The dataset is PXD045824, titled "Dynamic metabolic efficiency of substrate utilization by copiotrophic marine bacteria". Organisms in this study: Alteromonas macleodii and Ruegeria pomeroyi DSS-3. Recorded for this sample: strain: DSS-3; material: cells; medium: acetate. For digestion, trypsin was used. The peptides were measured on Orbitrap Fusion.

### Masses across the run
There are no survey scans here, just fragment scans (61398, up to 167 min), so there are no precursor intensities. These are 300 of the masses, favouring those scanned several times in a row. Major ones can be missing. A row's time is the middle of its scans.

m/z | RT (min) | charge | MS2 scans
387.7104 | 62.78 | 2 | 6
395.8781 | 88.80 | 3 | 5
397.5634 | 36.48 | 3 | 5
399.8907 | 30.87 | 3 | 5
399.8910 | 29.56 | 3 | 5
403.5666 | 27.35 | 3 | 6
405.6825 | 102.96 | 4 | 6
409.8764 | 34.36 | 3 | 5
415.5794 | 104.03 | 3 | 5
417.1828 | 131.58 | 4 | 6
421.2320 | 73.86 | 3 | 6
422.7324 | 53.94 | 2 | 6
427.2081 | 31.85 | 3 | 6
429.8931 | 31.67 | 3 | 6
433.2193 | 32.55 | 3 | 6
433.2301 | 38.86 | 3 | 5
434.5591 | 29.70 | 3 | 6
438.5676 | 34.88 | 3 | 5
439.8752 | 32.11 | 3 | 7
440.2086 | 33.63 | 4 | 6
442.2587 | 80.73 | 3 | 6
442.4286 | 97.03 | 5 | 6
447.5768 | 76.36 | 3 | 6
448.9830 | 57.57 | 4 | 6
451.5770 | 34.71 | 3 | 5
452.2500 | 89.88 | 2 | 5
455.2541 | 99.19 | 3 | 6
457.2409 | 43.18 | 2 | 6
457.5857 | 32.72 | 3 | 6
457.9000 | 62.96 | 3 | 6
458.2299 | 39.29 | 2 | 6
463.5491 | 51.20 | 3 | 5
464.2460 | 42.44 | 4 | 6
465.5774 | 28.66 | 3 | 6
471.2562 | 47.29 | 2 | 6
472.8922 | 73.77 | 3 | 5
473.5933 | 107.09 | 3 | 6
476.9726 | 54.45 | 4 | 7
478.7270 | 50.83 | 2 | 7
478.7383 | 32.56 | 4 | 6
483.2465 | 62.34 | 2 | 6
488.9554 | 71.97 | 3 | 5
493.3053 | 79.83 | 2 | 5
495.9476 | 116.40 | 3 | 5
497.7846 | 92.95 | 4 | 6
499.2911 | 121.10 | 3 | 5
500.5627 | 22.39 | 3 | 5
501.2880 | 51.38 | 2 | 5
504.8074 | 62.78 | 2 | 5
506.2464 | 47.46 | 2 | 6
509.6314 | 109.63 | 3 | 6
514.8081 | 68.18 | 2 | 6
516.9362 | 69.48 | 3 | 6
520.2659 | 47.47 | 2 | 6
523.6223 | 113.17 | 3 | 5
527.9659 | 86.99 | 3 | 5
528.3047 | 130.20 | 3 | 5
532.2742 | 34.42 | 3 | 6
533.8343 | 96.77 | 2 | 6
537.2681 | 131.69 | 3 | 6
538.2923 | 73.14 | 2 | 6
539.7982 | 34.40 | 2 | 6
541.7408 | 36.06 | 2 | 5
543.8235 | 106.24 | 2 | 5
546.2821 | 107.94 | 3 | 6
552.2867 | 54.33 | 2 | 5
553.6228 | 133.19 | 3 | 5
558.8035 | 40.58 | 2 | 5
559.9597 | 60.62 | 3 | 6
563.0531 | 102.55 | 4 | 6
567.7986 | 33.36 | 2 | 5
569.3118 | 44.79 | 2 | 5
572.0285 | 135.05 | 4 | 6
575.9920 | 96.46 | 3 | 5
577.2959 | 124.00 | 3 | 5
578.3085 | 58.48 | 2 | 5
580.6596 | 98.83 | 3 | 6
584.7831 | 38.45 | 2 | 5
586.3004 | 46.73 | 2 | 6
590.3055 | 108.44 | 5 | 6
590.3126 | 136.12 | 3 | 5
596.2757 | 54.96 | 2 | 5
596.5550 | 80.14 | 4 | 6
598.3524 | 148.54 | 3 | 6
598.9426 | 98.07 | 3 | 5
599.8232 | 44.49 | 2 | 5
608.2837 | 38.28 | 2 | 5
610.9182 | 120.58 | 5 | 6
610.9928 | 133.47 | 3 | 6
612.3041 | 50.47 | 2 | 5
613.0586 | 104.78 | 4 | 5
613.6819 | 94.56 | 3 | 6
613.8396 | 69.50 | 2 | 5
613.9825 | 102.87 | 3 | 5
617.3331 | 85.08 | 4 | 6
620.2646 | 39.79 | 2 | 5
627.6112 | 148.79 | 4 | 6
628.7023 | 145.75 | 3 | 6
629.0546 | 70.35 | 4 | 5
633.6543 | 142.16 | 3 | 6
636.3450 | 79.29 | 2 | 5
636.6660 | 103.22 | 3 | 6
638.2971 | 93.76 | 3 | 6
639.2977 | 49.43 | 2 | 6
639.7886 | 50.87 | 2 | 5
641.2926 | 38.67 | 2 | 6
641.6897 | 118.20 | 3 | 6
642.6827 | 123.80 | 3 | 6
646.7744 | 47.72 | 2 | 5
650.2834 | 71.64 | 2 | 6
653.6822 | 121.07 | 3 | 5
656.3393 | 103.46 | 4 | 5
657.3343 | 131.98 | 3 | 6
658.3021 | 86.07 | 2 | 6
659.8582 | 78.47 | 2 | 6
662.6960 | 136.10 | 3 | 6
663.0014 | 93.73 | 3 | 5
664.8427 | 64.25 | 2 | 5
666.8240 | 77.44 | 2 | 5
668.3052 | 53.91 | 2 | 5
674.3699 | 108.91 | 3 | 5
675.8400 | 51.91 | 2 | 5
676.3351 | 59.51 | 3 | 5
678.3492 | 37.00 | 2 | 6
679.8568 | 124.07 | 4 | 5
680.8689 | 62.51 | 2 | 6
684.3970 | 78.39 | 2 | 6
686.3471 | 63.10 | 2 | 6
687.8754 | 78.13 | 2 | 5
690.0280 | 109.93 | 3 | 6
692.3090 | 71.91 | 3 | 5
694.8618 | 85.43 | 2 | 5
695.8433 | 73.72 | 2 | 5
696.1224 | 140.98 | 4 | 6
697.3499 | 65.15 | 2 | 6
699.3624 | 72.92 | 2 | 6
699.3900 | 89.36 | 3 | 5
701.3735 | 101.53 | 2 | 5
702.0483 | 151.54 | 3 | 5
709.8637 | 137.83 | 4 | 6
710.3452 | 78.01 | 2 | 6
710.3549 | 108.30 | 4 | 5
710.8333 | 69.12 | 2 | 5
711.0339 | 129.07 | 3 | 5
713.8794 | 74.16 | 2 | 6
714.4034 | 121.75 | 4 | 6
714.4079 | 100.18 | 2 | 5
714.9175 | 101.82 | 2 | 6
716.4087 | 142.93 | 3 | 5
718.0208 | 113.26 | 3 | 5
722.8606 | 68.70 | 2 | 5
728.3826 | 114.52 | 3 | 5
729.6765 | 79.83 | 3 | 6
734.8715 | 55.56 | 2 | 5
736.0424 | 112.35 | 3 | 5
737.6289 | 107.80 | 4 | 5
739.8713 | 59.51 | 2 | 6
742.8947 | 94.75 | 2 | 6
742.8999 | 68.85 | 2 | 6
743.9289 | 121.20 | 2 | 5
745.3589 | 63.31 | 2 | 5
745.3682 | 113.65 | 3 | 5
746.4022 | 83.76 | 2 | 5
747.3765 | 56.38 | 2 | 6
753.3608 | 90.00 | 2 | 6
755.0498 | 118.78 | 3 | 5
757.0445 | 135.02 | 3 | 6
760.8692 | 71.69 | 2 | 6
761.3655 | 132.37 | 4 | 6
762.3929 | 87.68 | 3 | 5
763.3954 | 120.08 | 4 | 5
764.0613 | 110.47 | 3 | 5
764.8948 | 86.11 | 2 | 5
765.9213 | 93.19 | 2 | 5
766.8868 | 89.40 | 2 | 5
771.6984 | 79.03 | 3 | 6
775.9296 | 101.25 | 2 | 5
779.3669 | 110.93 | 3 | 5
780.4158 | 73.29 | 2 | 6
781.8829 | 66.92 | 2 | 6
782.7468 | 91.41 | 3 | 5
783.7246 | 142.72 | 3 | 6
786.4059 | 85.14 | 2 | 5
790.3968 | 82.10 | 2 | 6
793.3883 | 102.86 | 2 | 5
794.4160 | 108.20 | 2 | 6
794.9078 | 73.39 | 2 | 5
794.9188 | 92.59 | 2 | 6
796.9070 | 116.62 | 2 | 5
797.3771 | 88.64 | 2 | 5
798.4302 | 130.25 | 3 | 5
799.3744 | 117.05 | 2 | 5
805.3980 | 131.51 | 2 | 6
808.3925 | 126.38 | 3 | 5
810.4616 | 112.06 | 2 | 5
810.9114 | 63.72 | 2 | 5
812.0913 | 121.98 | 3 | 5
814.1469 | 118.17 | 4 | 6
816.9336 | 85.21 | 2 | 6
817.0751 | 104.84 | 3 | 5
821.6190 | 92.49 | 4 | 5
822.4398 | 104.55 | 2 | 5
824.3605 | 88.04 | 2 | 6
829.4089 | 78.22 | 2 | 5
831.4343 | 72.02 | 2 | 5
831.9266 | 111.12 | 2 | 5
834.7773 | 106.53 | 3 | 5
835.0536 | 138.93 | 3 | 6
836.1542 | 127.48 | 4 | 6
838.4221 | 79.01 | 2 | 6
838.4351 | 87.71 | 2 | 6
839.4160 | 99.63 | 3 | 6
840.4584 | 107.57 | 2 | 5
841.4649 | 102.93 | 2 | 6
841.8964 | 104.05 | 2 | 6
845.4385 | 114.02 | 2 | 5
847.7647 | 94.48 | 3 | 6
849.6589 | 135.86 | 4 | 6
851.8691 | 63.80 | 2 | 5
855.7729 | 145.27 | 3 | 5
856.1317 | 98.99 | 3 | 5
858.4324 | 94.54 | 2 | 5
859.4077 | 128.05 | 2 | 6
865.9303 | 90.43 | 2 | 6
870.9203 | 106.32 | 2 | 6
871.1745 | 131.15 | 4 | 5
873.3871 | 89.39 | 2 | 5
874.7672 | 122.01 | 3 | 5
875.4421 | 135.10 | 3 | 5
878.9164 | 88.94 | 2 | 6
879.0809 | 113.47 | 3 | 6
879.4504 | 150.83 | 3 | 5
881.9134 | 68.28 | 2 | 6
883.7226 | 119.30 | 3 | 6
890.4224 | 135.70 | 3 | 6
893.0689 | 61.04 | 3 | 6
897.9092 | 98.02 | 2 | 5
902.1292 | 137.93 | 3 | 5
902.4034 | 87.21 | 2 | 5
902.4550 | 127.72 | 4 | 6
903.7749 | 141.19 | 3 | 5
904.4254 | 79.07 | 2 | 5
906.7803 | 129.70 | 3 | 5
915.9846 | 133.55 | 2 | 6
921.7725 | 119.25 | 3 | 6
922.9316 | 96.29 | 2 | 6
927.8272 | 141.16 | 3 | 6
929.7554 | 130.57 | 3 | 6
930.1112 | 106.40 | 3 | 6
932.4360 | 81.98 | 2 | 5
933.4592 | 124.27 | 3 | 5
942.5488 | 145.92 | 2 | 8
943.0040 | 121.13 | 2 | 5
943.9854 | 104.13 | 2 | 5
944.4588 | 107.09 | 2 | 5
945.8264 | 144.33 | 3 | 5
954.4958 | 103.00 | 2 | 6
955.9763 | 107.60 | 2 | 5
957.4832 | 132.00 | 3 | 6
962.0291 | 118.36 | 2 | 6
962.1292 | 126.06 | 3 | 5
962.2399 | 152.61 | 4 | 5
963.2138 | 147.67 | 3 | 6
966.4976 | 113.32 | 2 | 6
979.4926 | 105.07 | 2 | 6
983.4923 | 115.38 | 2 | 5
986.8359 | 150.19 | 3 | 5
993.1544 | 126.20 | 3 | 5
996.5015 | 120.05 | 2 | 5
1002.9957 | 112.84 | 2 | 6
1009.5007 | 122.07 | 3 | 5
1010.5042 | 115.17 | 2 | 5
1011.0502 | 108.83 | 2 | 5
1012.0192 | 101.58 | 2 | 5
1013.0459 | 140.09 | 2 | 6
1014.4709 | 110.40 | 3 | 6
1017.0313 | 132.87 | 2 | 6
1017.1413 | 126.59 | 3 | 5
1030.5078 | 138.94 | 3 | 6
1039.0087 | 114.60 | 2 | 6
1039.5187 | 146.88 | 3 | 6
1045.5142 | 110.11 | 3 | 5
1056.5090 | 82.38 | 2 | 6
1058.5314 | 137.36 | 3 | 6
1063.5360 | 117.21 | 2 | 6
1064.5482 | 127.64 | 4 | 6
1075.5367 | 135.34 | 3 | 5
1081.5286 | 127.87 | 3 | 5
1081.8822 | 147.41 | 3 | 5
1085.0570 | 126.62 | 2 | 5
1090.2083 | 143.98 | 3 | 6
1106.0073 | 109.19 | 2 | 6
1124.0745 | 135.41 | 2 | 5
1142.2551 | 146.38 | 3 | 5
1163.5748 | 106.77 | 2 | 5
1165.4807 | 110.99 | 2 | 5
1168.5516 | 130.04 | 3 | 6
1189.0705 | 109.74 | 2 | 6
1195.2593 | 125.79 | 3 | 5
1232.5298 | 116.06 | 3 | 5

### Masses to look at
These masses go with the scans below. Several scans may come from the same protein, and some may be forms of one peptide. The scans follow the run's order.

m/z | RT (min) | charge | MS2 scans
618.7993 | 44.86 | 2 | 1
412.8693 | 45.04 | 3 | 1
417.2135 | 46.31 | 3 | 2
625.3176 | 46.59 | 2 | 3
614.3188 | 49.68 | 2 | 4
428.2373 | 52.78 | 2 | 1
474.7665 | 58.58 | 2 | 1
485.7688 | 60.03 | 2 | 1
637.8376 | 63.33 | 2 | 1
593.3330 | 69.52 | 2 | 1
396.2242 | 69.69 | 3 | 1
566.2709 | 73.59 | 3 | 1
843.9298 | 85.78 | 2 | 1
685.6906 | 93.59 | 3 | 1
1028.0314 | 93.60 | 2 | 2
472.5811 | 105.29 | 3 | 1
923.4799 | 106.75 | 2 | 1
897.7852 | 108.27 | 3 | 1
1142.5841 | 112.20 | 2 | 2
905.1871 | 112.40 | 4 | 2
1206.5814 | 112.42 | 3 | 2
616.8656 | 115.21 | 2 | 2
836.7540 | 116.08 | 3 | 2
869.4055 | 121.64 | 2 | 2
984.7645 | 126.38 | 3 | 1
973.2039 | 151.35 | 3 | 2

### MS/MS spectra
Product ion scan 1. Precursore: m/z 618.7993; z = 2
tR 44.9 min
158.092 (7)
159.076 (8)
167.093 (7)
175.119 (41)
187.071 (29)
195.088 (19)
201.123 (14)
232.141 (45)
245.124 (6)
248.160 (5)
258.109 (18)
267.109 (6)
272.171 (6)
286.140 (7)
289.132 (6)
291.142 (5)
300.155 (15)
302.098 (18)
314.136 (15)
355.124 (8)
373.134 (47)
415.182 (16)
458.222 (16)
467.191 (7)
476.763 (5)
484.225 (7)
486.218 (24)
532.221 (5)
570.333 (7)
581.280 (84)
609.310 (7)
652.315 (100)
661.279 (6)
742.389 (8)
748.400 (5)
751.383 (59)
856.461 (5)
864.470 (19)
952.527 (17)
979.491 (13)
Proposed peptide: ADADLVAPHDGR 0.99
Ion assignments: 652.315: y6, 581.280: y5, 751.383: y7, 373.134: b4, 232.141: y2, 175.119: y1, 187.071: b2, 486.218: b5, 864.470: y8, 258.109: b3, 302.098: int DAD, 415.182: int DADL, 458.222: a5, 300.155: int ADL, 979.491: y9, 159.076: a2, 355.124: b4-H2O, 484.225: y4, 158.092: y1-NH3

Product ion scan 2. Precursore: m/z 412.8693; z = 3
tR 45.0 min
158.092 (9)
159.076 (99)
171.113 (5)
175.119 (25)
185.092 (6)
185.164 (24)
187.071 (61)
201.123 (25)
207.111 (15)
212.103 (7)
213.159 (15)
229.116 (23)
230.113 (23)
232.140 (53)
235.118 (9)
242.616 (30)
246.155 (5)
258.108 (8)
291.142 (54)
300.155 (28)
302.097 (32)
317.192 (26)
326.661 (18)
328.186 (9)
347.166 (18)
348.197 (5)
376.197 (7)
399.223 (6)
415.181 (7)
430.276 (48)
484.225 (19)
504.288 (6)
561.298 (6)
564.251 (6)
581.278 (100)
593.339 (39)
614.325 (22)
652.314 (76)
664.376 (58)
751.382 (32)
Same neutral mass as scan 1, in a different charge state and at about the same time. Shared peaks include scan 1's b2, b3, y1, y2, y4, y5, y6 and y7.
Proposed peptide: ADADLVAPHDGR 0.99
Ion assignments: 581.278: y5, 159.076: a2, 652.314: y6, 187.071: b2, 291.142: y5^2+, 232.140: y2, 751.382: y7, 302.097: int DAD, 242.616: y4^2+, 300.155: int ADL, 175.119: y1, 201.123: int DL-CO, 185.164: int LV-CO, 229.116: int DL, 230.113: a3, 484.225: y4, 326.661: y6^2+, 347.166: y3, 213.159: int LV, 328.186: int DLV, 235.118: int PH, 158.092: y1-NH3, 258.108: b3, 415.181: int DADL, 376.197: y7^2+, 564.251: y5-NH3, 399.223: int ADLV, 171.113: int VA

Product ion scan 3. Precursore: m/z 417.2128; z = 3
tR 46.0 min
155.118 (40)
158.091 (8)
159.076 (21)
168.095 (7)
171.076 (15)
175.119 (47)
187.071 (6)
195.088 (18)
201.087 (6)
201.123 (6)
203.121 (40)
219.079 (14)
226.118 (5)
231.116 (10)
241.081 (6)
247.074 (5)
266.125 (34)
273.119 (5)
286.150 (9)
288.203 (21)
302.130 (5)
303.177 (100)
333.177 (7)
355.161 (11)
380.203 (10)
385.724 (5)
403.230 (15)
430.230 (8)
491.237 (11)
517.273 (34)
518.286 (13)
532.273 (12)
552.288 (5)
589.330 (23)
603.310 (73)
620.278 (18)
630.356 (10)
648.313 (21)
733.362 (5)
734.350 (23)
Proposed peptide: GHAPQELVDQR 0.99
Ion assignments: 303.177: y2, 175.119: y1, 266.125: b3, 517.273: y4, 195.088: b2, 620.278: b6, 491.237: b5, 355.161: int PQE, 630.356: y5, 380.203: y6^2+, 286.150: y2-NH3, 158.091: y1-NH3, 226.118: int PQ, 733.362: b7, 302.130: b6-NH3^2+

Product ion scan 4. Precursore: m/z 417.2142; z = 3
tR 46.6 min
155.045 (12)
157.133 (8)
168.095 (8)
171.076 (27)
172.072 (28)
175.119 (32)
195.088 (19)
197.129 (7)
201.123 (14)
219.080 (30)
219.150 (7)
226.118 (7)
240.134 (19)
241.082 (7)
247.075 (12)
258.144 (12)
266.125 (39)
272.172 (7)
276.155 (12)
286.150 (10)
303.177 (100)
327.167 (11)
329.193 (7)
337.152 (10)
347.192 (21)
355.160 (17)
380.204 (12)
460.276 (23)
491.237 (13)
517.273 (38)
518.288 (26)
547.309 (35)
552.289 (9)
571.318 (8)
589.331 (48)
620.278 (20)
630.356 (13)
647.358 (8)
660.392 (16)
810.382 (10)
Same precursor as scan 3. The peaks in common include scan 3's b3, b5, b6, y1, y2, y4, y5 and y6^2+.
Proposed peptide: GHAPQELVDQR 0.99
Ion assignments: 303.177: y2, 266.125: b3, 517.273: y4, 175.119: y1, 620.278: b6, 195.088: b2, 355.160: int PQE, 491.237: b5, 630.356: y5, 380.204: y6^2+, 286.150: y2-NH3, 337.152: int PQE-H2O

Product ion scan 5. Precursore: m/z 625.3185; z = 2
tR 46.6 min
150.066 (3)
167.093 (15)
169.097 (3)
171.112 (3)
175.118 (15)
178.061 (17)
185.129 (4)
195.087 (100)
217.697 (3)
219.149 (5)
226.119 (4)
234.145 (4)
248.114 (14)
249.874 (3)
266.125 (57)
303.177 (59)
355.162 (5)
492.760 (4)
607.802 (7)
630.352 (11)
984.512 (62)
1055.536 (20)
Same neutral mass as scan 4, at another charge and at about the same time. Recurring here: scan 4's b2, b3, y1, y2 and y5.
Proposed peptide: GHAPQELVDQR 0.99
Ion assignments: 195.087: b2, 984.512: y8, 303.177: y2, 266.125: b3, 1055.536: y9, 175.118: y1, 167.093: a2, 248.114: b3-H2O, 630.352: y5, 355.162: int PQE, 492.760: y8^2+, 226.119: int PQ, 169.097: int AP

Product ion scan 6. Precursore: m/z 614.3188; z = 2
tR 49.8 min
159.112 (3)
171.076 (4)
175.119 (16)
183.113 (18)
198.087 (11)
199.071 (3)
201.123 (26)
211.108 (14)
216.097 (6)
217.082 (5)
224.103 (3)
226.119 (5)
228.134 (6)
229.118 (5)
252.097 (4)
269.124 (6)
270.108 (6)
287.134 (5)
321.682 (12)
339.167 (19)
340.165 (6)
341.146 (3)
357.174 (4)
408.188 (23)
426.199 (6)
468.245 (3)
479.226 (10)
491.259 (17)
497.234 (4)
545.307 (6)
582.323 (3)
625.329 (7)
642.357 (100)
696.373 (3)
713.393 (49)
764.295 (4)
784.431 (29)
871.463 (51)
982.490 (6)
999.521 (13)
Proposed peptide: EVQSAAPGALER 0.99
Ion assignments: 642.357: y6, 871.463: y9, 713.393: y7, 784.431: y8, 201.123: a2, 339.167: b3-H2O, 491.259: y10-H2O^2+, 175.119: y1, 211.108: b2-H2O, 999.521: y10, 321.682: y6^2+, 198.087: int QS-H2O, 625.329: y6-NH3, 216.097: int QS, 545.307: y5, 426.199: b4-H2O, 228.134: int VQ, 982.490: y10-NH3, 226.119: int APG, 229.118: b2, 287.134: y2-NH3, 357.174: b3, 497.234: b5-H2O, 696.373: y7-NH3, 468.245: int PGALE

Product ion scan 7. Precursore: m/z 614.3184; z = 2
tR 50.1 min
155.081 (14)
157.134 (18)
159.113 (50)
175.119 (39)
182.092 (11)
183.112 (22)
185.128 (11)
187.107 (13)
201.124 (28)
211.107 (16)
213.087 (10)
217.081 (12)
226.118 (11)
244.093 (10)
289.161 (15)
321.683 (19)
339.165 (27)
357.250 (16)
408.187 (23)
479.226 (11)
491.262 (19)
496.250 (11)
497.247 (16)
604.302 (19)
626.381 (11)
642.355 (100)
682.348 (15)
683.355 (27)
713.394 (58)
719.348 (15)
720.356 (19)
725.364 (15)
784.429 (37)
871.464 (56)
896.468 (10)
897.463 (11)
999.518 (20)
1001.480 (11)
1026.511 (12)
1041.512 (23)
Same precursor as scan 6 and at about the same time. Recurring here: scan 6's y1, y6, y6^2+, y7, y8, y9 and y10.
Proposed peptide: EVQSAAPGALER 0.99
Ion assignments: 642.355: y6, 713.394: y7, 871.464: y9, 175.119: y1, 784.429: y8, 201.124: a2, 339.165: b3-H2O, 999.518: y10, 321.683: y6^2+, 491.262: y10-H2O^2+, 157.134: int AL-CO, 211.107: b2-H2O, 155.081: int PG, 185.128: int AL, 226.118: int APG

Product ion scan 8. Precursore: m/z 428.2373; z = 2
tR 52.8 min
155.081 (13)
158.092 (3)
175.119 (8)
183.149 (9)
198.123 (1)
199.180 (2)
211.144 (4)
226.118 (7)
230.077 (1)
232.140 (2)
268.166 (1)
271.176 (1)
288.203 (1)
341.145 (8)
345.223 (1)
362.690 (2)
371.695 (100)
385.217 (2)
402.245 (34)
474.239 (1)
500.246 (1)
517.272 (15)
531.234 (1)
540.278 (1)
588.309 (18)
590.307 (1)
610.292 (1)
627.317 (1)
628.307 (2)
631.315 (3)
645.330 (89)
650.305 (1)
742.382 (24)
Proposed peptide: LPGADGGLR 0.99
Ion assignments: 371.695: y8^2+, 645.330: y7, 402.245: y4, 742.382: y8, 588.309: y6, 517.272: y5, 155.081: int PG, 183.149: a2, 341.145: int PGAD, 175.119: y1, 226.118: int PGA, 211.144: b2, 158.092: y1-NH3, 628.307: y7-NH3, 385.217: y4-NH3, 362.690: y8-H2O^2+, 345.223: y3, 268.166: b3, 288.203: y2, 627.317: y7-H2O, 271.176: y2-NH3, 230.077: int DGG, 500.246: y5-NH3

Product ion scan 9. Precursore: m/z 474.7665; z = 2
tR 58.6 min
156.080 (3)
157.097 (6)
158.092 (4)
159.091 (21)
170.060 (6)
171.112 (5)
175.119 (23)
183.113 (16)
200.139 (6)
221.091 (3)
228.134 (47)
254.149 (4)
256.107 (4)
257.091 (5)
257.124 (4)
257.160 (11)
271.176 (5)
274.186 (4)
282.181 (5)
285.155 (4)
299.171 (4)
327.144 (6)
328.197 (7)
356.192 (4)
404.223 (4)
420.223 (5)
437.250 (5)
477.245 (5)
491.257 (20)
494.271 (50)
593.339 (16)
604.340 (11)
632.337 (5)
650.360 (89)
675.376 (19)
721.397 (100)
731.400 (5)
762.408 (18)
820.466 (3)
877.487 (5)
Proposed peptide: AGVAGVGYVR 0.99
Ion assignments: 721.397: y7, 650.360: y6, 494.271: y4, 228.134: b3, 175.119: y1, 593.339: y5, 257.160: y2-NH3, 328.197: a5, 200.139: a3, 157.097: int GV, 877.487: y9, 271.176: a4, 420.223: y3-NH3, 171.112: int VA, 437.250: y3, 477.245: y4-NH3, 285.155: int GVAG, 158.092: y1-NH3, 356.192: b5, 299.171: b4, 274.186: y2, 820.466: y8, 221.091: int GY

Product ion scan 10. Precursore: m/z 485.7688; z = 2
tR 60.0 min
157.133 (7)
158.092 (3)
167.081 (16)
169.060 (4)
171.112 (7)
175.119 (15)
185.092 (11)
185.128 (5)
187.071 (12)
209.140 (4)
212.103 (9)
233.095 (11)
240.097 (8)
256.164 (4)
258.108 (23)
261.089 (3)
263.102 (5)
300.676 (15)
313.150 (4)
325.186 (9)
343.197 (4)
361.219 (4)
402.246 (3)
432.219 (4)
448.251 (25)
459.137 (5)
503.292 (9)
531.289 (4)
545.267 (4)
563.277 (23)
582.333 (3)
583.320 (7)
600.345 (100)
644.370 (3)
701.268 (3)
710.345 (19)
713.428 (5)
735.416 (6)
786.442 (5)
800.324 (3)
Proposed peptide: EGAIPTNLR 0.99
Ion assignments: 600.345: y5, 258.108: b3, 175.119: y1, 300.676: y5^2+, 187.071: b2, 503.292: y4, 240.097: b3-H2O, 157.133: int AI-CO, 583.320: y5-NH3, 713.428: y6, 185.128: int AI, 169.060: b2-H2O, 313.150: int PTN, 582.333: y5-H2O, 402.246: y3, 158.092: y1-NH3
Apparently also in the isolation window: EMFDSSVR, 2+, precursor 485.72. Ions: 261.089: b2, 361.219: y3, 448.251: y4, 563.277: y5, 710.345: y6

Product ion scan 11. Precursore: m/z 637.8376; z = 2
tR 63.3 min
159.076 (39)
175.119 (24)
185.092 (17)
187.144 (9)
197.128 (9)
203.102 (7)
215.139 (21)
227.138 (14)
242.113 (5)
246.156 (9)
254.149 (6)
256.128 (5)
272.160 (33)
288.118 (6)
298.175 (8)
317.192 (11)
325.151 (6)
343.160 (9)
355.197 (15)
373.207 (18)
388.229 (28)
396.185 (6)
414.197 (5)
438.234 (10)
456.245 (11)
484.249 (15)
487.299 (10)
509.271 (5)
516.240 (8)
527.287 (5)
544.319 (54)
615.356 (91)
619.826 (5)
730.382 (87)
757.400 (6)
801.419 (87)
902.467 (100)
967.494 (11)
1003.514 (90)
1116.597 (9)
Proposed peptide: SALTTADAGVAAAR 0.99
Ion assignments: 902.467: y10, 615.356: y7, 1003.514: y11, 730.382: y8, 801.419: y9, 544.319: y6, 159.076: b2, 272.160: b3, 388.229: y4, 175.119: y1, 215.139: int LT, 373.207: b4, 185.092: int TT-H2O, 355.197: b4-H2O, 317.192: y3, 456.245: b5-H2O, 487.299: y5, 197.128: int LT-H2O, 187.144: int LT-CO, 1116.597: y12, 246.156: y2, 343.160: int DAGV, 203.102: int TT, 254.149: b3-H2O, 288.118: int TAD, 527.287: b6-H2O

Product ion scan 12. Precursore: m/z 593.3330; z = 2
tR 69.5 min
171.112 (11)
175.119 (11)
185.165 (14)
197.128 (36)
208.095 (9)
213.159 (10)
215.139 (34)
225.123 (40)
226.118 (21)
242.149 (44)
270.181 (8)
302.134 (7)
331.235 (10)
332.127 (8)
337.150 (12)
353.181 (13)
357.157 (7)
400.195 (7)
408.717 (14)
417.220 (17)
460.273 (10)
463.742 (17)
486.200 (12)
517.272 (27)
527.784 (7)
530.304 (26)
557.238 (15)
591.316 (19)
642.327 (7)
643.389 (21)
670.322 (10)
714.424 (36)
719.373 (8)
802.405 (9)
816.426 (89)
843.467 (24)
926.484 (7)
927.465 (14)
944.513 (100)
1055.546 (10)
Proposed peptide: LQTEALLNQR 0.99
Ion assignments: 944.513: y8, 242.149: b2, 225.123: b2-NH3, 714.424: y6, 530.304: y4, 843.467: y7, 643.389: y5, 417.220: y3, 175.119: y1, 1055.546: y9-NH3, 400.195: y3-NH3, 527.784: y9-H2O^2+, 302.134: int TEA
Apparently also in the isolation window: ELQPQMEALK, 2+, precursor 593.81. Ions: 331.235: y3, 460.273: y4, 591.316: y5, 719.373: y6, 816.426: y7

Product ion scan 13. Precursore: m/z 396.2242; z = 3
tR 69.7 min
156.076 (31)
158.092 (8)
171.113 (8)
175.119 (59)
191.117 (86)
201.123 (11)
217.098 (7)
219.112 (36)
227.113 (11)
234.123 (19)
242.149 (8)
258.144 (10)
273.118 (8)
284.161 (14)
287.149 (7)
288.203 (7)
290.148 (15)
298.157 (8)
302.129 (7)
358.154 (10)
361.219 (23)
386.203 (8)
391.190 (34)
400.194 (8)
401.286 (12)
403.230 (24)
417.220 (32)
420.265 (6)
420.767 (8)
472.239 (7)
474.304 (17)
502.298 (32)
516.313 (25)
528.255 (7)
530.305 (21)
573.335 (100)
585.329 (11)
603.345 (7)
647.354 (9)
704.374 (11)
Proposed peptide: LQTEALLNQR with an M+1 precursor 0.99
Ion assignments: 175.119: y1, 417.220: y3, 530.305: y4, 158.092: y1-NH3, 400.194: y3-NH3, 242.149: b2, 472.239: b4

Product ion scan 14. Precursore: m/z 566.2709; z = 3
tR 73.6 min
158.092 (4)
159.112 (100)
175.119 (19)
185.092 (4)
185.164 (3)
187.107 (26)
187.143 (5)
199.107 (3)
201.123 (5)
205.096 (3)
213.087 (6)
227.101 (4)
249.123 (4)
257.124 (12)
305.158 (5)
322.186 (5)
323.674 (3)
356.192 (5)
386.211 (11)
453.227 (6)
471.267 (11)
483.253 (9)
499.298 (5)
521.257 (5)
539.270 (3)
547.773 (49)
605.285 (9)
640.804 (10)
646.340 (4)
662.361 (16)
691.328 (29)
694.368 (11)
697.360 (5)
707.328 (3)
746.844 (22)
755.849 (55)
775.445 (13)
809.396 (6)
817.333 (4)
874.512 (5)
Proposed peptide: SVETADERDQLMFR 0.99
Ion assignments: 159.112: a2, 755.849: y12^2+, 547.773: y8^2+, 691.328: y11^2+, 187.107: b2, 746.844: y12-H2O^2+, 175.119: y1, 694.368: y5, 640.804: y10^2+, 605.285: y9^2+, 483.253: y7^2+, 453.227: y3, 809.396: y6, 305.158: y2-NH3, 322.186: y2, 158.092: y1-NH3

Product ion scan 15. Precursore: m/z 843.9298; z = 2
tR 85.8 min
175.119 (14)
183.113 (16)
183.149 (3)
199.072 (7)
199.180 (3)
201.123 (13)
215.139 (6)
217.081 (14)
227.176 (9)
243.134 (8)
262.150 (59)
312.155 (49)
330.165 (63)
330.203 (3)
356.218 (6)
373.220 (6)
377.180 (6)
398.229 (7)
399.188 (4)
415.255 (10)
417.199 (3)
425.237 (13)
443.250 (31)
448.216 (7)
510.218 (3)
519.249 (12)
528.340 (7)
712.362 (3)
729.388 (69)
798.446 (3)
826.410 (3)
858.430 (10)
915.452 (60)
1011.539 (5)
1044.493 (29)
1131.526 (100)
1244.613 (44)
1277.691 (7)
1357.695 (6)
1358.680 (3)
Proposed peptide: LSELLSEGEPIAADSR 0.99
Ion assignments: 1131.526: y11, 729.388: y7, 330.165: b3, 915.452: y9, 262.150: y2, 312.155: b3-H2O, 1244.613: y12, 443.250: b4, 1044.493: y10, 183.113: b2-H2O, 217.081: int SE, 175.119: y1, 425.237: b4-H2O, 201.123: b2, 519.249: y5, 858.430: y8, 415.255: a4, 227.176: int LL, 243.134: int EL, 199.072: int SE-H2O, 448.216: y4, 215.139: int EL-CO, 377.180: y3, 1357.695: y13, 356.218: int ELL, 712.362: y7-NH3, 199.180: int LL-CO

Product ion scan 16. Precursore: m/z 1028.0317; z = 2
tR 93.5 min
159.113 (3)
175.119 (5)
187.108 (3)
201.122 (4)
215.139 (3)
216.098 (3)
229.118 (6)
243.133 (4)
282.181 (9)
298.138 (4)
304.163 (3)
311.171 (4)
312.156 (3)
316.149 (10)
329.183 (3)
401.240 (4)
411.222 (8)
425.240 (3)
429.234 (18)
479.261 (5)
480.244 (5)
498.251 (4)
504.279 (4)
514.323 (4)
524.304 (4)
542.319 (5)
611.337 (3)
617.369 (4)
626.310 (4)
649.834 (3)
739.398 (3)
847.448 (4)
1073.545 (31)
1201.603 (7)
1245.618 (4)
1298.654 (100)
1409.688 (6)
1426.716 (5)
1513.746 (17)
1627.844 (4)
Proposed peptide: LSVELSQPGAPETEITVER 0.99
Ion assignments: 1298.654: y12, 1073.545: y9, 429.234: b4, 1513.746: y14, 316.149: int SVE, 282.181: b3-H2O, 411.222: b4-H2O, 1201.603: y11, 1409.688: y13-NH3, 229.118: int VE, 1426.716: y13, 175.119: y1, 542.319: b5, 514.323: a5, 201.122: b2, 401.240: a4, 524.304: b5-H2O, 243.133: int EL, 298.138: int APE, 311.171: int LSQ-H2O, 847.448: y7, 504.279: y4, 617.369: y5, 216.098: int SQ, 611.337: b6-H2O, 187.108: int SV, 329.183: int LSQ, 739.398: b7-H2O, 649.834: y12^2+, 304.163: y2, 159.113: int SV-CO, 215.139: int IT

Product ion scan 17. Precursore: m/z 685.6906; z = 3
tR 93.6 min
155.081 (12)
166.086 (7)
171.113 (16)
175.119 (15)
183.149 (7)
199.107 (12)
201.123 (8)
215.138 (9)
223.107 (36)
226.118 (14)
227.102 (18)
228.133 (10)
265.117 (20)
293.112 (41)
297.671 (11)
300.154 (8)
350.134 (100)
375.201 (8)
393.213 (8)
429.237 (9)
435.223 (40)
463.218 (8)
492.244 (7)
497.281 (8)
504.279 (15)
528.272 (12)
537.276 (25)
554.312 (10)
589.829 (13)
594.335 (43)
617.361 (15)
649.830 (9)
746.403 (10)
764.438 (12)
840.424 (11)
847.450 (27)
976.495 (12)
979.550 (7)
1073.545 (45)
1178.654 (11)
Same neutral mass as scan 16, at another charge and at about the same time. Recurring here: that scan's b2, b4, y1, y4, y5, y7, y9 and y12^2+.
Proposed peptide: LSVELSQPGAPETEITVER 0.99
Ion assignments: 1073.545: y9, 847.450: y7, 537.276: y9^2+, 617.361: y5, 175.119: y1, 504.279: y4, 226.118: int PGA, 976.495: y8, 528.272: y9-H2O^2+, 746.403: y6, 649.830: y12^2+, 429.237: b4, 201.123: b2

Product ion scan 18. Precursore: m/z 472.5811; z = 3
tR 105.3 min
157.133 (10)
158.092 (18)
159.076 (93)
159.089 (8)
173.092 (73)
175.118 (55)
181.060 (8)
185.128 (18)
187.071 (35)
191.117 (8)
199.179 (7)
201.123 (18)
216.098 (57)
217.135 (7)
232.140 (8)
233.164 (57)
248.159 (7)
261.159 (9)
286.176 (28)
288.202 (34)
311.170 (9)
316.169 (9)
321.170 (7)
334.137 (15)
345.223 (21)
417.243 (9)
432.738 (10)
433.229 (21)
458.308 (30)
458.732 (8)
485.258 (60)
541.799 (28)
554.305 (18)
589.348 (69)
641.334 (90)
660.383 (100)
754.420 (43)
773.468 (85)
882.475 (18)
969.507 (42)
Proposed peptide: DAFLSQISHELR 0.99
Ion assignments: 159.076: a2, 641.334: y5, 485.258: y8^2+, 233.164: int FL-CO, 216.098: int SQ, 175.118: y1, 754.420: y6, 969.507: y8, 187.071: b2, 288.202: y2, 541.799: y9^2+, 433.229: y7-NH3^2+, 554.305: y4, 882.475: y7, 158.092: y1-NH3, 201.123: int LS, 334.137: b3, 432.738: y7-H2O^2+, 261.159: int FL, 417.243: y3, 321.170: y5^2+

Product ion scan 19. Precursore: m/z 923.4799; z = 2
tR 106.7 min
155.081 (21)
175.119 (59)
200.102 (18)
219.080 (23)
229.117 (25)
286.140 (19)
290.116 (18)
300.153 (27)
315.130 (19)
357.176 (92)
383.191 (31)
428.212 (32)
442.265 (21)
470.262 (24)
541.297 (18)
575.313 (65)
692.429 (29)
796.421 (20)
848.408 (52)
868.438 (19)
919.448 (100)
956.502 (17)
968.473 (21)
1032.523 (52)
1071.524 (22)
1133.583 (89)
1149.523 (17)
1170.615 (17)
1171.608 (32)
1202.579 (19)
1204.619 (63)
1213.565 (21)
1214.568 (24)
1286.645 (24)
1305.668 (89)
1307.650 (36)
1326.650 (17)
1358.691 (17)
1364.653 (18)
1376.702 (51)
Proposed peptide: AGIDLATATIASADATVER 0.99
Ion assignments: 919.448: y9, 357.176: b4, 1133.583: y11, 1305.668: y13, 575.313: y5, 1204.619: y12, 175.119: y1, 1032.523: y10, 848.408: y8, 1376.702: y14, 300.153: int DLA, 229.117: int ID, 470.262: b5, 442.265: a5, 796.421: b9-H2O, 286.140: int GID, 541.297: b6, 1358.691: y14-H2O

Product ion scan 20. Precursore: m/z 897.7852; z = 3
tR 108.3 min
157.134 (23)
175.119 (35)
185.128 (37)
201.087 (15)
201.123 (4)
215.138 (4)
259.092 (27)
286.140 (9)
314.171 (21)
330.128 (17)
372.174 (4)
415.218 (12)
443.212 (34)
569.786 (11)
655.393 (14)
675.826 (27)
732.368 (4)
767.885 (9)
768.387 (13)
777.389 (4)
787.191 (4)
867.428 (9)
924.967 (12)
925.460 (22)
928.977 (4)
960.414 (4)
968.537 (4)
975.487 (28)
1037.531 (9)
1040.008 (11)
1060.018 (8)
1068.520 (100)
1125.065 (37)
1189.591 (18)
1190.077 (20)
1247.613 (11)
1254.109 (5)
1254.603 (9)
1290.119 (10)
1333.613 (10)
Proposed peptide: LAEEIGETSNIAIPDRDAMVYLDR 0.90
Ion assignments: 1068.520: y19^2+, 185.128: b2, 1125.065: y20^2+, 175.119: y1, 443.212: b4, 975.487: y17^2+, 675.826: y11^2+, 259.092: int EE, 157.134: a2, 314.171: b3, 1189.591: y21^2+, 330.128: int AEE, 201.087: int AE, 768.387: y13^2+ isotope, 924.967: y16^2+, 415.218: a4, 1040.008: y18^2+, 569.786: y9^2+, 1333.613: y11-NH3, 867.428: y7, 767.885: y13^2+, 1254.603: y22^2+ isotope, 1060.018: y19-NH3^2+, 1254.109: y22^2+, 372.174: int EEI, 732.368: y12^2+

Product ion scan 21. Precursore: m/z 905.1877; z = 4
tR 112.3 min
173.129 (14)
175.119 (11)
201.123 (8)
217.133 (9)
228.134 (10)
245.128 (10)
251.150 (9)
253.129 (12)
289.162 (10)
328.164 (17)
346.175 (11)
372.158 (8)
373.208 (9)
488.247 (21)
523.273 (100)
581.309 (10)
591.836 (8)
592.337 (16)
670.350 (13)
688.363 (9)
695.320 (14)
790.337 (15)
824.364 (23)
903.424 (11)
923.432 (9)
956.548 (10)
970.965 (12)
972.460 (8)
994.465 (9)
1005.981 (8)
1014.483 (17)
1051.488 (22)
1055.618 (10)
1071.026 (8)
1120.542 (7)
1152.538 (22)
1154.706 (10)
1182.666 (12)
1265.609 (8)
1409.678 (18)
Proposed peptide: SLPFTAAPGTEGYGGAISGFAQQGSLTGAVEGDPHNR 0.90
Ion assignments: 523.273: y4, 824.364: y7, 1152.538: y11, 1051.488: y10, 488.247: int PFTAA, 1409.678: y14, 1014.483: y20^2+, 328.164: int PFT-H2O, 695.320: y6, 173.129: a2, 670.350: b7-H2O, 970.965: y19^2+, 175.119: y1, 346.175: int PFT, 228.134: int GAV, 289.162: y2, 245.128: int PF, 923.432: y8, 217.133: int PF-CO, 688.363: b7, 994.465: y9, 1265.609: y12, 1071.026: y21^2+, 201.123: b2

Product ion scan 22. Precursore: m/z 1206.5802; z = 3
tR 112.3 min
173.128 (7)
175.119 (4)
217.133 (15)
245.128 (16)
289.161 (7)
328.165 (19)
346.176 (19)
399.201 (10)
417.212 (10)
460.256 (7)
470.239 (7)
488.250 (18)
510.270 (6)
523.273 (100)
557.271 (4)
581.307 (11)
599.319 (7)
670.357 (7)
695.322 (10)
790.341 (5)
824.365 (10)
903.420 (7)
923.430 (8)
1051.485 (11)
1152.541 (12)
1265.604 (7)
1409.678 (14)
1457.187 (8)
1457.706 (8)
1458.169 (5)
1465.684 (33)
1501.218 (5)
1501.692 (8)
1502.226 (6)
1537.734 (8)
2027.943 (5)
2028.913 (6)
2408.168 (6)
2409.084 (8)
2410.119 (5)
Same neutral mass as scan 21, in a different charge state and at about the same time. Recurring here: that scan's y2, y4, y6, y7, y8, y10, y11 and y14.
Proposed peptide: SLPFTAAPGTEGYGGAISGFAQQGSLTGAVEGDPHNR 0.90
Ion assignments: 523.273: y4, 1465.684: y30^2+, 328.165: int PFT-H2O, 346.176: int PFT, 488.250: int PFTAA, 245.128: int PF, 217.133: int PF-CO, 1409.678: y14, 1152.541: y11, 1051.485: y10, 824.365: y7, 417.212: int PFTA, 695.322: y6, 923.430: y8, 1537.734: y15, 1457.187: y30-NH3^2+, 173.128: a2, 599.319: b6-H2O, 670.357: b7-H2O, 289.161: y2, 2027.943: y20, 1501.218: y31^2+, 175.119: y1

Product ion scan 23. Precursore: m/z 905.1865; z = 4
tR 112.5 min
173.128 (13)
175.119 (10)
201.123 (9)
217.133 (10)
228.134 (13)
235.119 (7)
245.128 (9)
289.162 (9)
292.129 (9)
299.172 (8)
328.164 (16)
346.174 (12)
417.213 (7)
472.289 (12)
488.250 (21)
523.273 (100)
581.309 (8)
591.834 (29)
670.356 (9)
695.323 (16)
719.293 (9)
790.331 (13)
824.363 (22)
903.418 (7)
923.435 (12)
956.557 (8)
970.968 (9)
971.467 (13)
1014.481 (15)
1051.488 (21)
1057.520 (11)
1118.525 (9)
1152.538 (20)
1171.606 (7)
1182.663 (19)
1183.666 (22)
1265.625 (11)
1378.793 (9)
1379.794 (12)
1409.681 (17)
Same neutral mass as scan 22, at another charge and at about the same time. The peaks in common include scan 22's y2, y4, y6, y7, y8, y10, y11 and y14.
Proposed peptide: SLPFTAAPGTEGYGGAISGFAQQGSLTGAVEGDPHNR 0.90
Ion assignments: 523.273: y4, 824.363: y7, 488.250: int PFTAA, 1051.488: y10, 1152.538: y11, 1409.681: y14, 328.164: int AQQ, 695.323: y6, 1014.481: y20^2+, 971.467: y19^2+ isotope, 173.128: a2, 228.134: int GAV, 923.435: y8, 346.174: int PFT, 1265.625: y12, 175.119: y1, 217.133: int PF-CO, 201.123: b2, 670.356: b7-H2O, 970.968: y19^2+, 292.129: int SGF, 289.162: y2, 245.128: int PF, 299.172: int GGAI, 235.119: int PH, 417.213: int PFTA

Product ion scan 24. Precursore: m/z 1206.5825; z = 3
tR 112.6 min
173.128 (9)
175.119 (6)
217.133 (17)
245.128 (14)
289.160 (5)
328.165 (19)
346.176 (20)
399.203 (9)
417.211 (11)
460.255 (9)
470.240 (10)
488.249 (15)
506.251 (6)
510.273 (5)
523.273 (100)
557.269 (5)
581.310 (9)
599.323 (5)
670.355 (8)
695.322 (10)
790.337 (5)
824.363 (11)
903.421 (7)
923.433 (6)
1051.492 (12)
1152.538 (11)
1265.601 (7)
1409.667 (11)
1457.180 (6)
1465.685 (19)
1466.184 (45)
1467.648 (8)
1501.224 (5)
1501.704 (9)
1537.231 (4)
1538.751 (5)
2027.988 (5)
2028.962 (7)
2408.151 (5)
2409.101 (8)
Same neutral mass as scan 21, at another charge and at about the same time. The peaks in common include that scan's y2, y4, y6, y7, y8, y10, y11 and y14.
Proposed peptide: SLPFTAAPGTEGYGGAISGFAQQGSLTGAVEGDPHNR 0.90
Ion assignments: 523.273: y4, 1466.184: y30^2+ isotope, 346.176: int PFT, 328.165: int PFT-H2O, 1465.685: y30^2+, 217.133: int PF-CO, 488.249: int PFTAA, 245.128: int PF, 1051.492: y10, 1152.538: y11, 417.211: int PFTA, 824.363: y7, 1409.667: y14, 695.322: y6, 173.128: a2, 670.355: b7-H2O, 1457.180: y30-NH3^2+, 923.433: y8, 175.119: y1, 506.251: y4-NH3, 289.160: y2, 599.323: b6-H2O

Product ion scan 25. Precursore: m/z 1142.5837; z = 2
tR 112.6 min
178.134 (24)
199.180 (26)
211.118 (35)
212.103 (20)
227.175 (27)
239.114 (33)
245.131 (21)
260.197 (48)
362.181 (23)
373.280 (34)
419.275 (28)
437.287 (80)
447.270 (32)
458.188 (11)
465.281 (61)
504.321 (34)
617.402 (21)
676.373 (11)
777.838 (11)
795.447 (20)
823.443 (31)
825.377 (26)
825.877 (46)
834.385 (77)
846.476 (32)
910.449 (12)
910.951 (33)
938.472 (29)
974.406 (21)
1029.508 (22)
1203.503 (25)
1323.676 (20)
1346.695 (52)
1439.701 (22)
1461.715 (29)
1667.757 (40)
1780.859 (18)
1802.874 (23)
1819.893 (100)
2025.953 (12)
Proposed peptide: no reliable match

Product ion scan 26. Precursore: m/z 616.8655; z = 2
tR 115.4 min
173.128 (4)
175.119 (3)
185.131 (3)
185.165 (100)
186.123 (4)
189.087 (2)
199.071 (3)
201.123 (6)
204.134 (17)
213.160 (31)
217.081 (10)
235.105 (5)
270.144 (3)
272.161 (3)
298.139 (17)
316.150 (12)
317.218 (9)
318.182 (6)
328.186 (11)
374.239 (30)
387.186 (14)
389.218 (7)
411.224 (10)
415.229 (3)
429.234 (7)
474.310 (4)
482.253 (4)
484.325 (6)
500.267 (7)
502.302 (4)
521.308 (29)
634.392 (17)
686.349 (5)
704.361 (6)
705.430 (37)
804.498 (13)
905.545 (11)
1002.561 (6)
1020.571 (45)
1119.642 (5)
Proposed peptide: LVDTVALFGLGK 0.99
Ion assignments: 185.165: a2, 1020.571: y10, 705.430: y7, 213.160: b2, 374.239: y4, 521.308: y5, 204.134: y2, 634.392: y6, 298.139: int VDT-H2O, 387.186: int DTVA, 804.498: y8, 316.150: int VDT, 905.545: y9, 328.186: b3, 411.224: b4-H2O, 217.081: int DT, 317.218: y3, 429.234: b4, 389.218: int ALFG, 318.182: int LFG, 1002.561: y10-H2O, 201.123: int TV, 1119.642: y11, 186.123: y2-H2O, 173.128: int TV-CO, 272.161: int TVA, 199.071: int DT-H2O, 189.087: int DT-CO

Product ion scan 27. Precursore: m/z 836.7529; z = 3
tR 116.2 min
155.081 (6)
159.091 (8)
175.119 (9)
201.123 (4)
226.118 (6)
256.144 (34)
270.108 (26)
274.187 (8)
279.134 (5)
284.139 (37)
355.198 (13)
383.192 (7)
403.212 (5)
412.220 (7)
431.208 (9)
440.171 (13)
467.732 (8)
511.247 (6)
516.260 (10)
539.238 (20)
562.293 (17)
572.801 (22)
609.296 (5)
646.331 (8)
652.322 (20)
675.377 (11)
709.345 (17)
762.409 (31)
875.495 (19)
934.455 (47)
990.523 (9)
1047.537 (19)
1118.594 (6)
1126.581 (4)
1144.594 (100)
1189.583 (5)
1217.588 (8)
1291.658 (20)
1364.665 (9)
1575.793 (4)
Proposed peptide: NGMHVLGPQPWFPGDISLSAQTR 0.99
Ion assignments: 1144.594: y11, 934.455: b9, 284.139: int PW, 256.144: int PW-CO, 762.409: y7, 270.108: int PGD, 572.801: y11^2+, 652.322: b6, 1291.658: y12, 539.238: b5, 1047.537: y10, 875.495: y8, 709.345: b7, 562.293: y5, 440.171: b4, 675.377: y6, 516.260: b10^2+, 1364.665: b12, 431.208: int PWF, 990.523: y9, 175.119: y1, 467.732: b9^2+, 1217.588: b11, 159.091: immonium W, 646.331: y12^2+, 383.192: int PGDI, 511.247: a5, 155.081: int GP, 226.118: int PQ, 609.296: b11^2+, 1126.581: y11-H2O, 201.123: int IS

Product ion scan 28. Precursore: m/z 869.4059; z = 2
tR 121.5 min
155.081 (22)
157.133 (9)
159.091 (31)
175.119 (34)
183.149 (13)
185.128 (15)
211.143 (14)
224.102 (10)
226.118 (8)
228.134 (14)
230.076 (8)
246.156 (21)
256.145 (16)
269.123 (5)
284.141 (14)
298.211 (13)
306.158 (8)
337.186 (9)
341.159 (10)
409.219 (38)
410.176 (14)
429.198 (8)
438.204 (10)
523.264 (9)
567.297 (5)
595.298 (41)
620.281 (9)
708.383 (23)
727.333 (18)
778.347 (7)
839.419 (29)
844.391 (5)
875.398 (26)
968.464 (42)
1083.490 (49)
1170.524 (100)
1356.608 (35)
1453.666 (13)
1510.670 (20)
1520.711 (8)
Proposed peptide: LNGPWSDEMLWYAR 0.99
Ion assignments: 1170.524: y9, 1083.490: y8, 968.464: y7, 595.298: y4, 409.219: y3, 1356.608: y10, 175.119: y1, 159.091: immonium W, 839.419: y6, 708.383: y5, 155.081: int GP, 246.156: y2, 1510.670: y12, 727.333: y11^2+, 256.145: int PW-CO, 228.134: b2, 284.141: int PW, 1453.666: y11, 341.159: int GPW, 269.123: int NGP

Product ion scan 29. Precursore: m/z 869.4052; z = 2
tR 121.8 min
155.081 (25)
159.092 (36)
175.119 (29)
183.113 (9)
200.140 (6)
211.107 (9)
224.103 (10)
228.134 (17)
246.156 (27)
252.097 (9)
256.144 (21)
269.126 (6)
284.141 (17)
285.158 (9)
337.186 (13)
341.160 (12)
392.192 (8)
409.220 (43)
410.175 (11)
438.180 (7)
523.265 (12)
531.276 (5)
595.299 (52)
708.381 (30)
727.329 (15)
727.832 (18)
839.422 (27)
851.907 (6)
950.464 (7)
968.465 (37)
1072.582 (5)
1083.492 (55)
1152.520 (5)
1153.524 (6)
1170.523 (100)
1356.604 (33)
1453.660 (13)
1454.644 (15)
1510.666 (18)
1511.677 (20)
Same precursor as scan 28 and at about the same time. The peaks in common include scan 28's y6, y7, y8, y9, y10, y11, y11^2+ and y12.
Proposed peptide: LNGPWSDEMLWYAR 0.99
Ion assignments: 1170.523: y9, 1083.492: y8, 595.299: y4, 409.220: y3, 968.465: y7, 159.092: immonium W, 1356.604: y10, 708.381: y5, 175.119: y1, 246.156: y2, 839.422: y6, 155.081: int GP, 256.144: int PW-CO, 1511.677: y12 isotope, 727.832: y11^2+ isotope, 1510.666: y12, 228.134: b2, 284.141: int PW, 727.329: y11^2+, 1453.660: y11, 341.160: int GPW, 285.158: b3, 211.107: b2-NH3, 392.192: y3-NH3, 200.140: a2, 1153.524: y9-H2O isotope, 269.126: int NGP, 1152.520: y9-H2O

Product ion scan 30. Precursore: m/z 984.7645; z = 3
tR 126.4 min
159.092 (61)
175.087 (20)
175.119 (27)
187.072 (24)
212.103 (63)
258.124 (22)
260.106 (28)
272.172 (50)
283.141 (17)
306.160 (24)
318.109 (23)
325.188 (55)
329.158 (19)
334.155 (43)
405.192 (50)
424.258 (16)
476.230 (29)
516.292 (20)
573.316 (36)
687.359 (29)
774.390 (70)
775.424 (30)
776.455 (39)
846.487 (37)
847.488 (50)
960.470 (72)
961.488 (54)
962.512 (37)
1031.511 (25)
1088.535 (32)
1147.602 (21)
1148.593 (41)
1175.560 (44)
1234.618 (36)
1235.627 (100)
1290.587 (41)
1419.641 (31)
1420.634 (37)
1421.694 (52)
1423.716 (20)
Proposed peptide: FWAAWMSDPANQQEDSGAWSNGPFPR 0.99
Ion assignments: 960.470: y8, 774.390: y7, 159.092: immonium W, 272.172: y2, 405.192: b3, 1175.560: y11, 334.155: b2, 1290.587: y12, 1420.634: y13 isotope, 573.316: y5, 1088.535: y10, 1419.641: y13, 476.230: b4, 687.359: y6, 175.119: y1, 1031.511: y9, 306.160: a2, 258.124: int WA, 516.292: y4, 329.158: int WAA, 283.141: int PAN

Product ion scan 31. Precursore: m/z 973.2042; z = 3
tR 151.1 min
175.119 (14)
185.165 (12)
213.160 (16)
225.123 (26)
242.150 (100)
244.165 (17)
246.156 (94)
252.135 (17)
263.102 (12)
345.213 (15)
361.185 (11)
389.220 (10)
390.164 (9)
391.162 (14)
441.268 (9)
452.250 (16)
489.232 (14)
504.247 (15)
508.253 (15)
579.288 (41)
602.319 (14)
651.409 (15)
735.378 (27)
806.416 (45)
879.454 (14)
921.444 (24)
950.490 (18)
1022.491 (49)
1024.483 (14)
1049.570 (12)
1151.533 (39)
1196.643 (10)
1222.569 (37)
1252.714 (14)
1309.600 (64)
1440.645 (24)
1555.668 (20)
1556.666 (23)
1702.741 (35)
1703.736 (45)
Proposed peptide: IVLDPIPEYVIPATVTFVASTAQFTPK 0.90
Ion assignments: 950.490: y9, 244.165: y2, 213.160: b2, 651.409: b6, 345.213: y3, 1252.714: b11, 879.454: y8, 602.319: y5-H2O, 1049.570: y10, 185.165: a2, 1196.643: y11, 441.268: b4
Apparently also in the isolation window: LQFDMSAETDAGVAFDAR, 2+, precursor 972.44. Ions: 175.119: y1, 242.150: b2, 246.156: y2, 361.185: y3, 389.220: b3, 504.247: b4, 508.253: y4, 579.288: y5, 735.378: y7, 806.416: y8, 921.444: y9, 1022.491: y10, 1151.533: y11, 1222.569: y12, 1309.600: y13, 1440.645: y14, 1555.668: y15, 1702.741: y16

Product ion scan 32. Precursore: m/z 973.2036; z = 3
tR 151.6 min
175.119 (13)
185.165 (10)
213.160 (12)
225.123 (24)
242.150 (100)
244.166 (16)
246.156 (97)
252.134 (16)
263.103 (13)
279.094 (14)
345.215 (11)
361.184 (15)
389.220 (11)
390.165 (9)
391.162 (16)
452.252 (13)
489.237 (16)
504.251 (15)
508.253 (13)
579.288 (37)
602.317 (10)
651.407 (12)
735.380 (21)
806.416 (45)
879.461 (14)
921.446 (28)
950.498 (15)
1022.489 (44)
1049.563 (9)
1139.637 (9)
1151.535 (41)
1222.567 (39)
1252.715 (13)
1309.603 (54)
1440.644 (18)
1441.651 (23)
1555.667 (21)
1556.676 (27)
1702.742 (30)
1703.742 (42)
Same precursor as scan 31 and at about the same time. The peaks in common include scan 31's b2, b6, b11, y2, y3, y8, y9 and y10.
Proposed peptide: IVLDPIPEYVIPATVTFVASTAQFTPK 0.90
Ion assignments: 244.166: y2, 950.498: y9, 879.461: y8, 1252.715: b11, 213.160: b2, 651.407: b6, 345.215: y3, 185.165: a2, 1139.637: b10, 1049.563: y10
Apparently also in the isolation window: LQFDMSAETDAGVAFDAR, 2+, precursor 972.44. Ions: 175.119: y1, 242.150: b2, 246.156: y2, 361.184: y3, 389.220: b3, 508.253: y4, 579.288: y5, 735.380: y7, 806.416: y8, 921.446: y9, 1022.489: y10, 1151.535: y11, 1222.567: y12, 1309.603: y13, 1440.644: y14, 1555.667: y15, 1702.742: y16

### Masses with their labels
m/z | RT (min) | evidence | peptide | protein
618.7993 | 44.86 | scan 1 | ADADLVAPHDGR | Multidrug resistance protein MdtA-like barrel-sandwich hybrid domain-containing protein (Q5LWQ4)
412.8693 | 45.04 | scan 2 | ADADLVAPHDGR | Multidrug resistance protein MdtA-like barrel-sandwich hybrid domain-containing protein (Q5LWQ4)
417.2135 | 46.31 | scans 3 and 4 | GHAPQELVDQR | Multidrug resistance protein MdtA-like barrel-sandwich hybrid domain-containing protein (Q5LWQ4)
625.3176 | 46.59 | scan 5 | GHAPQELVDQR | Multidrug resistance protein MdtA-like barrel-sandwich hybrid domain-containing protein (Q5LWQ4)
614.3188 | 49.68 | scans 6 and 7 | EVQSAAPGALER | Tyrosinase domain protein (Q5LTK9)
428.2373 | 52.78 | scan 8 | LPGADGGLR | Tyrosinase domain protein (Q5LTK9)
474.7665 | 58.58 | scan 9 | AGVAGVGYVR | Multidrug resistance protein MdtA-like barrel-sandwich hybrid domain-containing protein (Q5LWQ4)
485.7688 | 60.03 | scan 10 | EGAIPTNLR | iseR
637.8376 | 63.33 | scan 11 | SALTTADAGVAAAR | Multidrug resistance protein MdtA-like barrel-sandwich hybrid domain-containing protein (Q5LWQ4)
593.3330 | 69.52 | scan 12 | LQTEALLNQR | Multidrug resistance protein MdtA-like barrel-sandwich hybrid domain-containing protein (Q5LWQ4)
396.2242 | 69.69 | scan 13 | LQTEALLNQR with an M+1 precursor | Multidrug resistance protein MdtA-like barrel-sandwich hybrid domain-containing protein (Q5LWQ4)
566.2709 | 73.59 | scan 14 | SVETADERDQLMFR | Multidrug resistance protein MdtA-like barrel-sandwich hybrid domain-containing protein (Q5LWQ4)
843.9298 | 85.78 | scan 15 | LSELLSEGEPIAADSR | iseR
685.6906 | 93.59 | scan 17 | LSVELSQPGAPETEITVER | Tyrosinase domain protein (Q5LTK9)
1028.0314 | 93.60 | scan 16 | LSVELSQPGAPETEITVER | Tyrosinase domain protein (Q5LTK9)
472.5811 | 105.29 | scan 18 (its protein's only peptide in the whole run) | DAFLSQISHELR | histidine kinase (Q5LUM8) (rests on one peptide)
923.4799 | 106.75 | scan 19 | AGIDLATATIASADATVER | Multidrug resistance protein MdtA-like barrel-sandwich hybrid domain-containing protein (Q5LWQ4)
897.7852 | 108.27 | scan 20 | LAEEIGETSNIAIPDRDAMVYLDR | iseR
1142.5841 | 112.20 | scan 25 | unknown | -
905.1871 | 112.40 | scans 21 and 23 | SLPFTAAPGTEGYGGAISGFAQQGSLTGAVEGDPHNR | Tyrosinase domain protein (Q5LTK9)
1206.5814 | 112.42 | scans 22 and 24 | SLPFTAAPGTEGYGGAISGFAQQGSLTGAVEGDPHNR | Tyrosinase domain protein (Q5LTK9)
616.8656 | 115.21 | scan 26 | LVDTVALFGLGK | Tyrosinase domain protein (Q5LTK9)
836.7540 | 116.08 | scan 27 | NGMHVLGPQPWFPGDISLSAQTR | Tyrosinase domain protein (Q5LTK9)
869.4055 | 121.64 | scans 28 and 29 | LNGPWSDEMLWYAR | Tyrosinase domain protein (Q5LTK9)
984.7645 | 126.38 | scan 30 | FWAAWMSDPANQQEDSGAWSNGPFPR | Tyrosinase domain protein (Q5LTK9)
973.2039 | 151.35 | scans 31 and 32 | IVLDPIPEYVIPATVTFVASTAQFTPK | Multidrug resistance protein MdtA-like barrel-sandwich hybrid domain-containing protein (Q5LWQ4)

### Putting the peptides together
- Scans 1, 2, 3, 4, 5, 9, 11, 12, 13, 14, 19, 31 and 32: 8 peptides of Multidrug resistance protein MdtA-like barrel-sandwich hybrid domain-containing protein (SPO0111, Q5LWQ4). These scans cover residues 129-138, 159-169, 171-203, 209-220, 269-309 and 328-337 of its 354 residues.
- Scans 6, 7, 8, 16, 17, 21, 22, 23, 24, 26, 27, 28, 29 and 30: 8 peptides of Tyrosinase domain protein (SPO1405, Q5LTK9). These scans cover residues 11-24, 156-215, 252-277, 403-423 and 448-478 of its 487 residues.
- Scans 10, 15 and 20: 3 peptides of Isethionate dissimilation regulator (iseR, Q5LQX7). These scans cover residues 8-16, 99-122 and 251-266 of its 268 residues.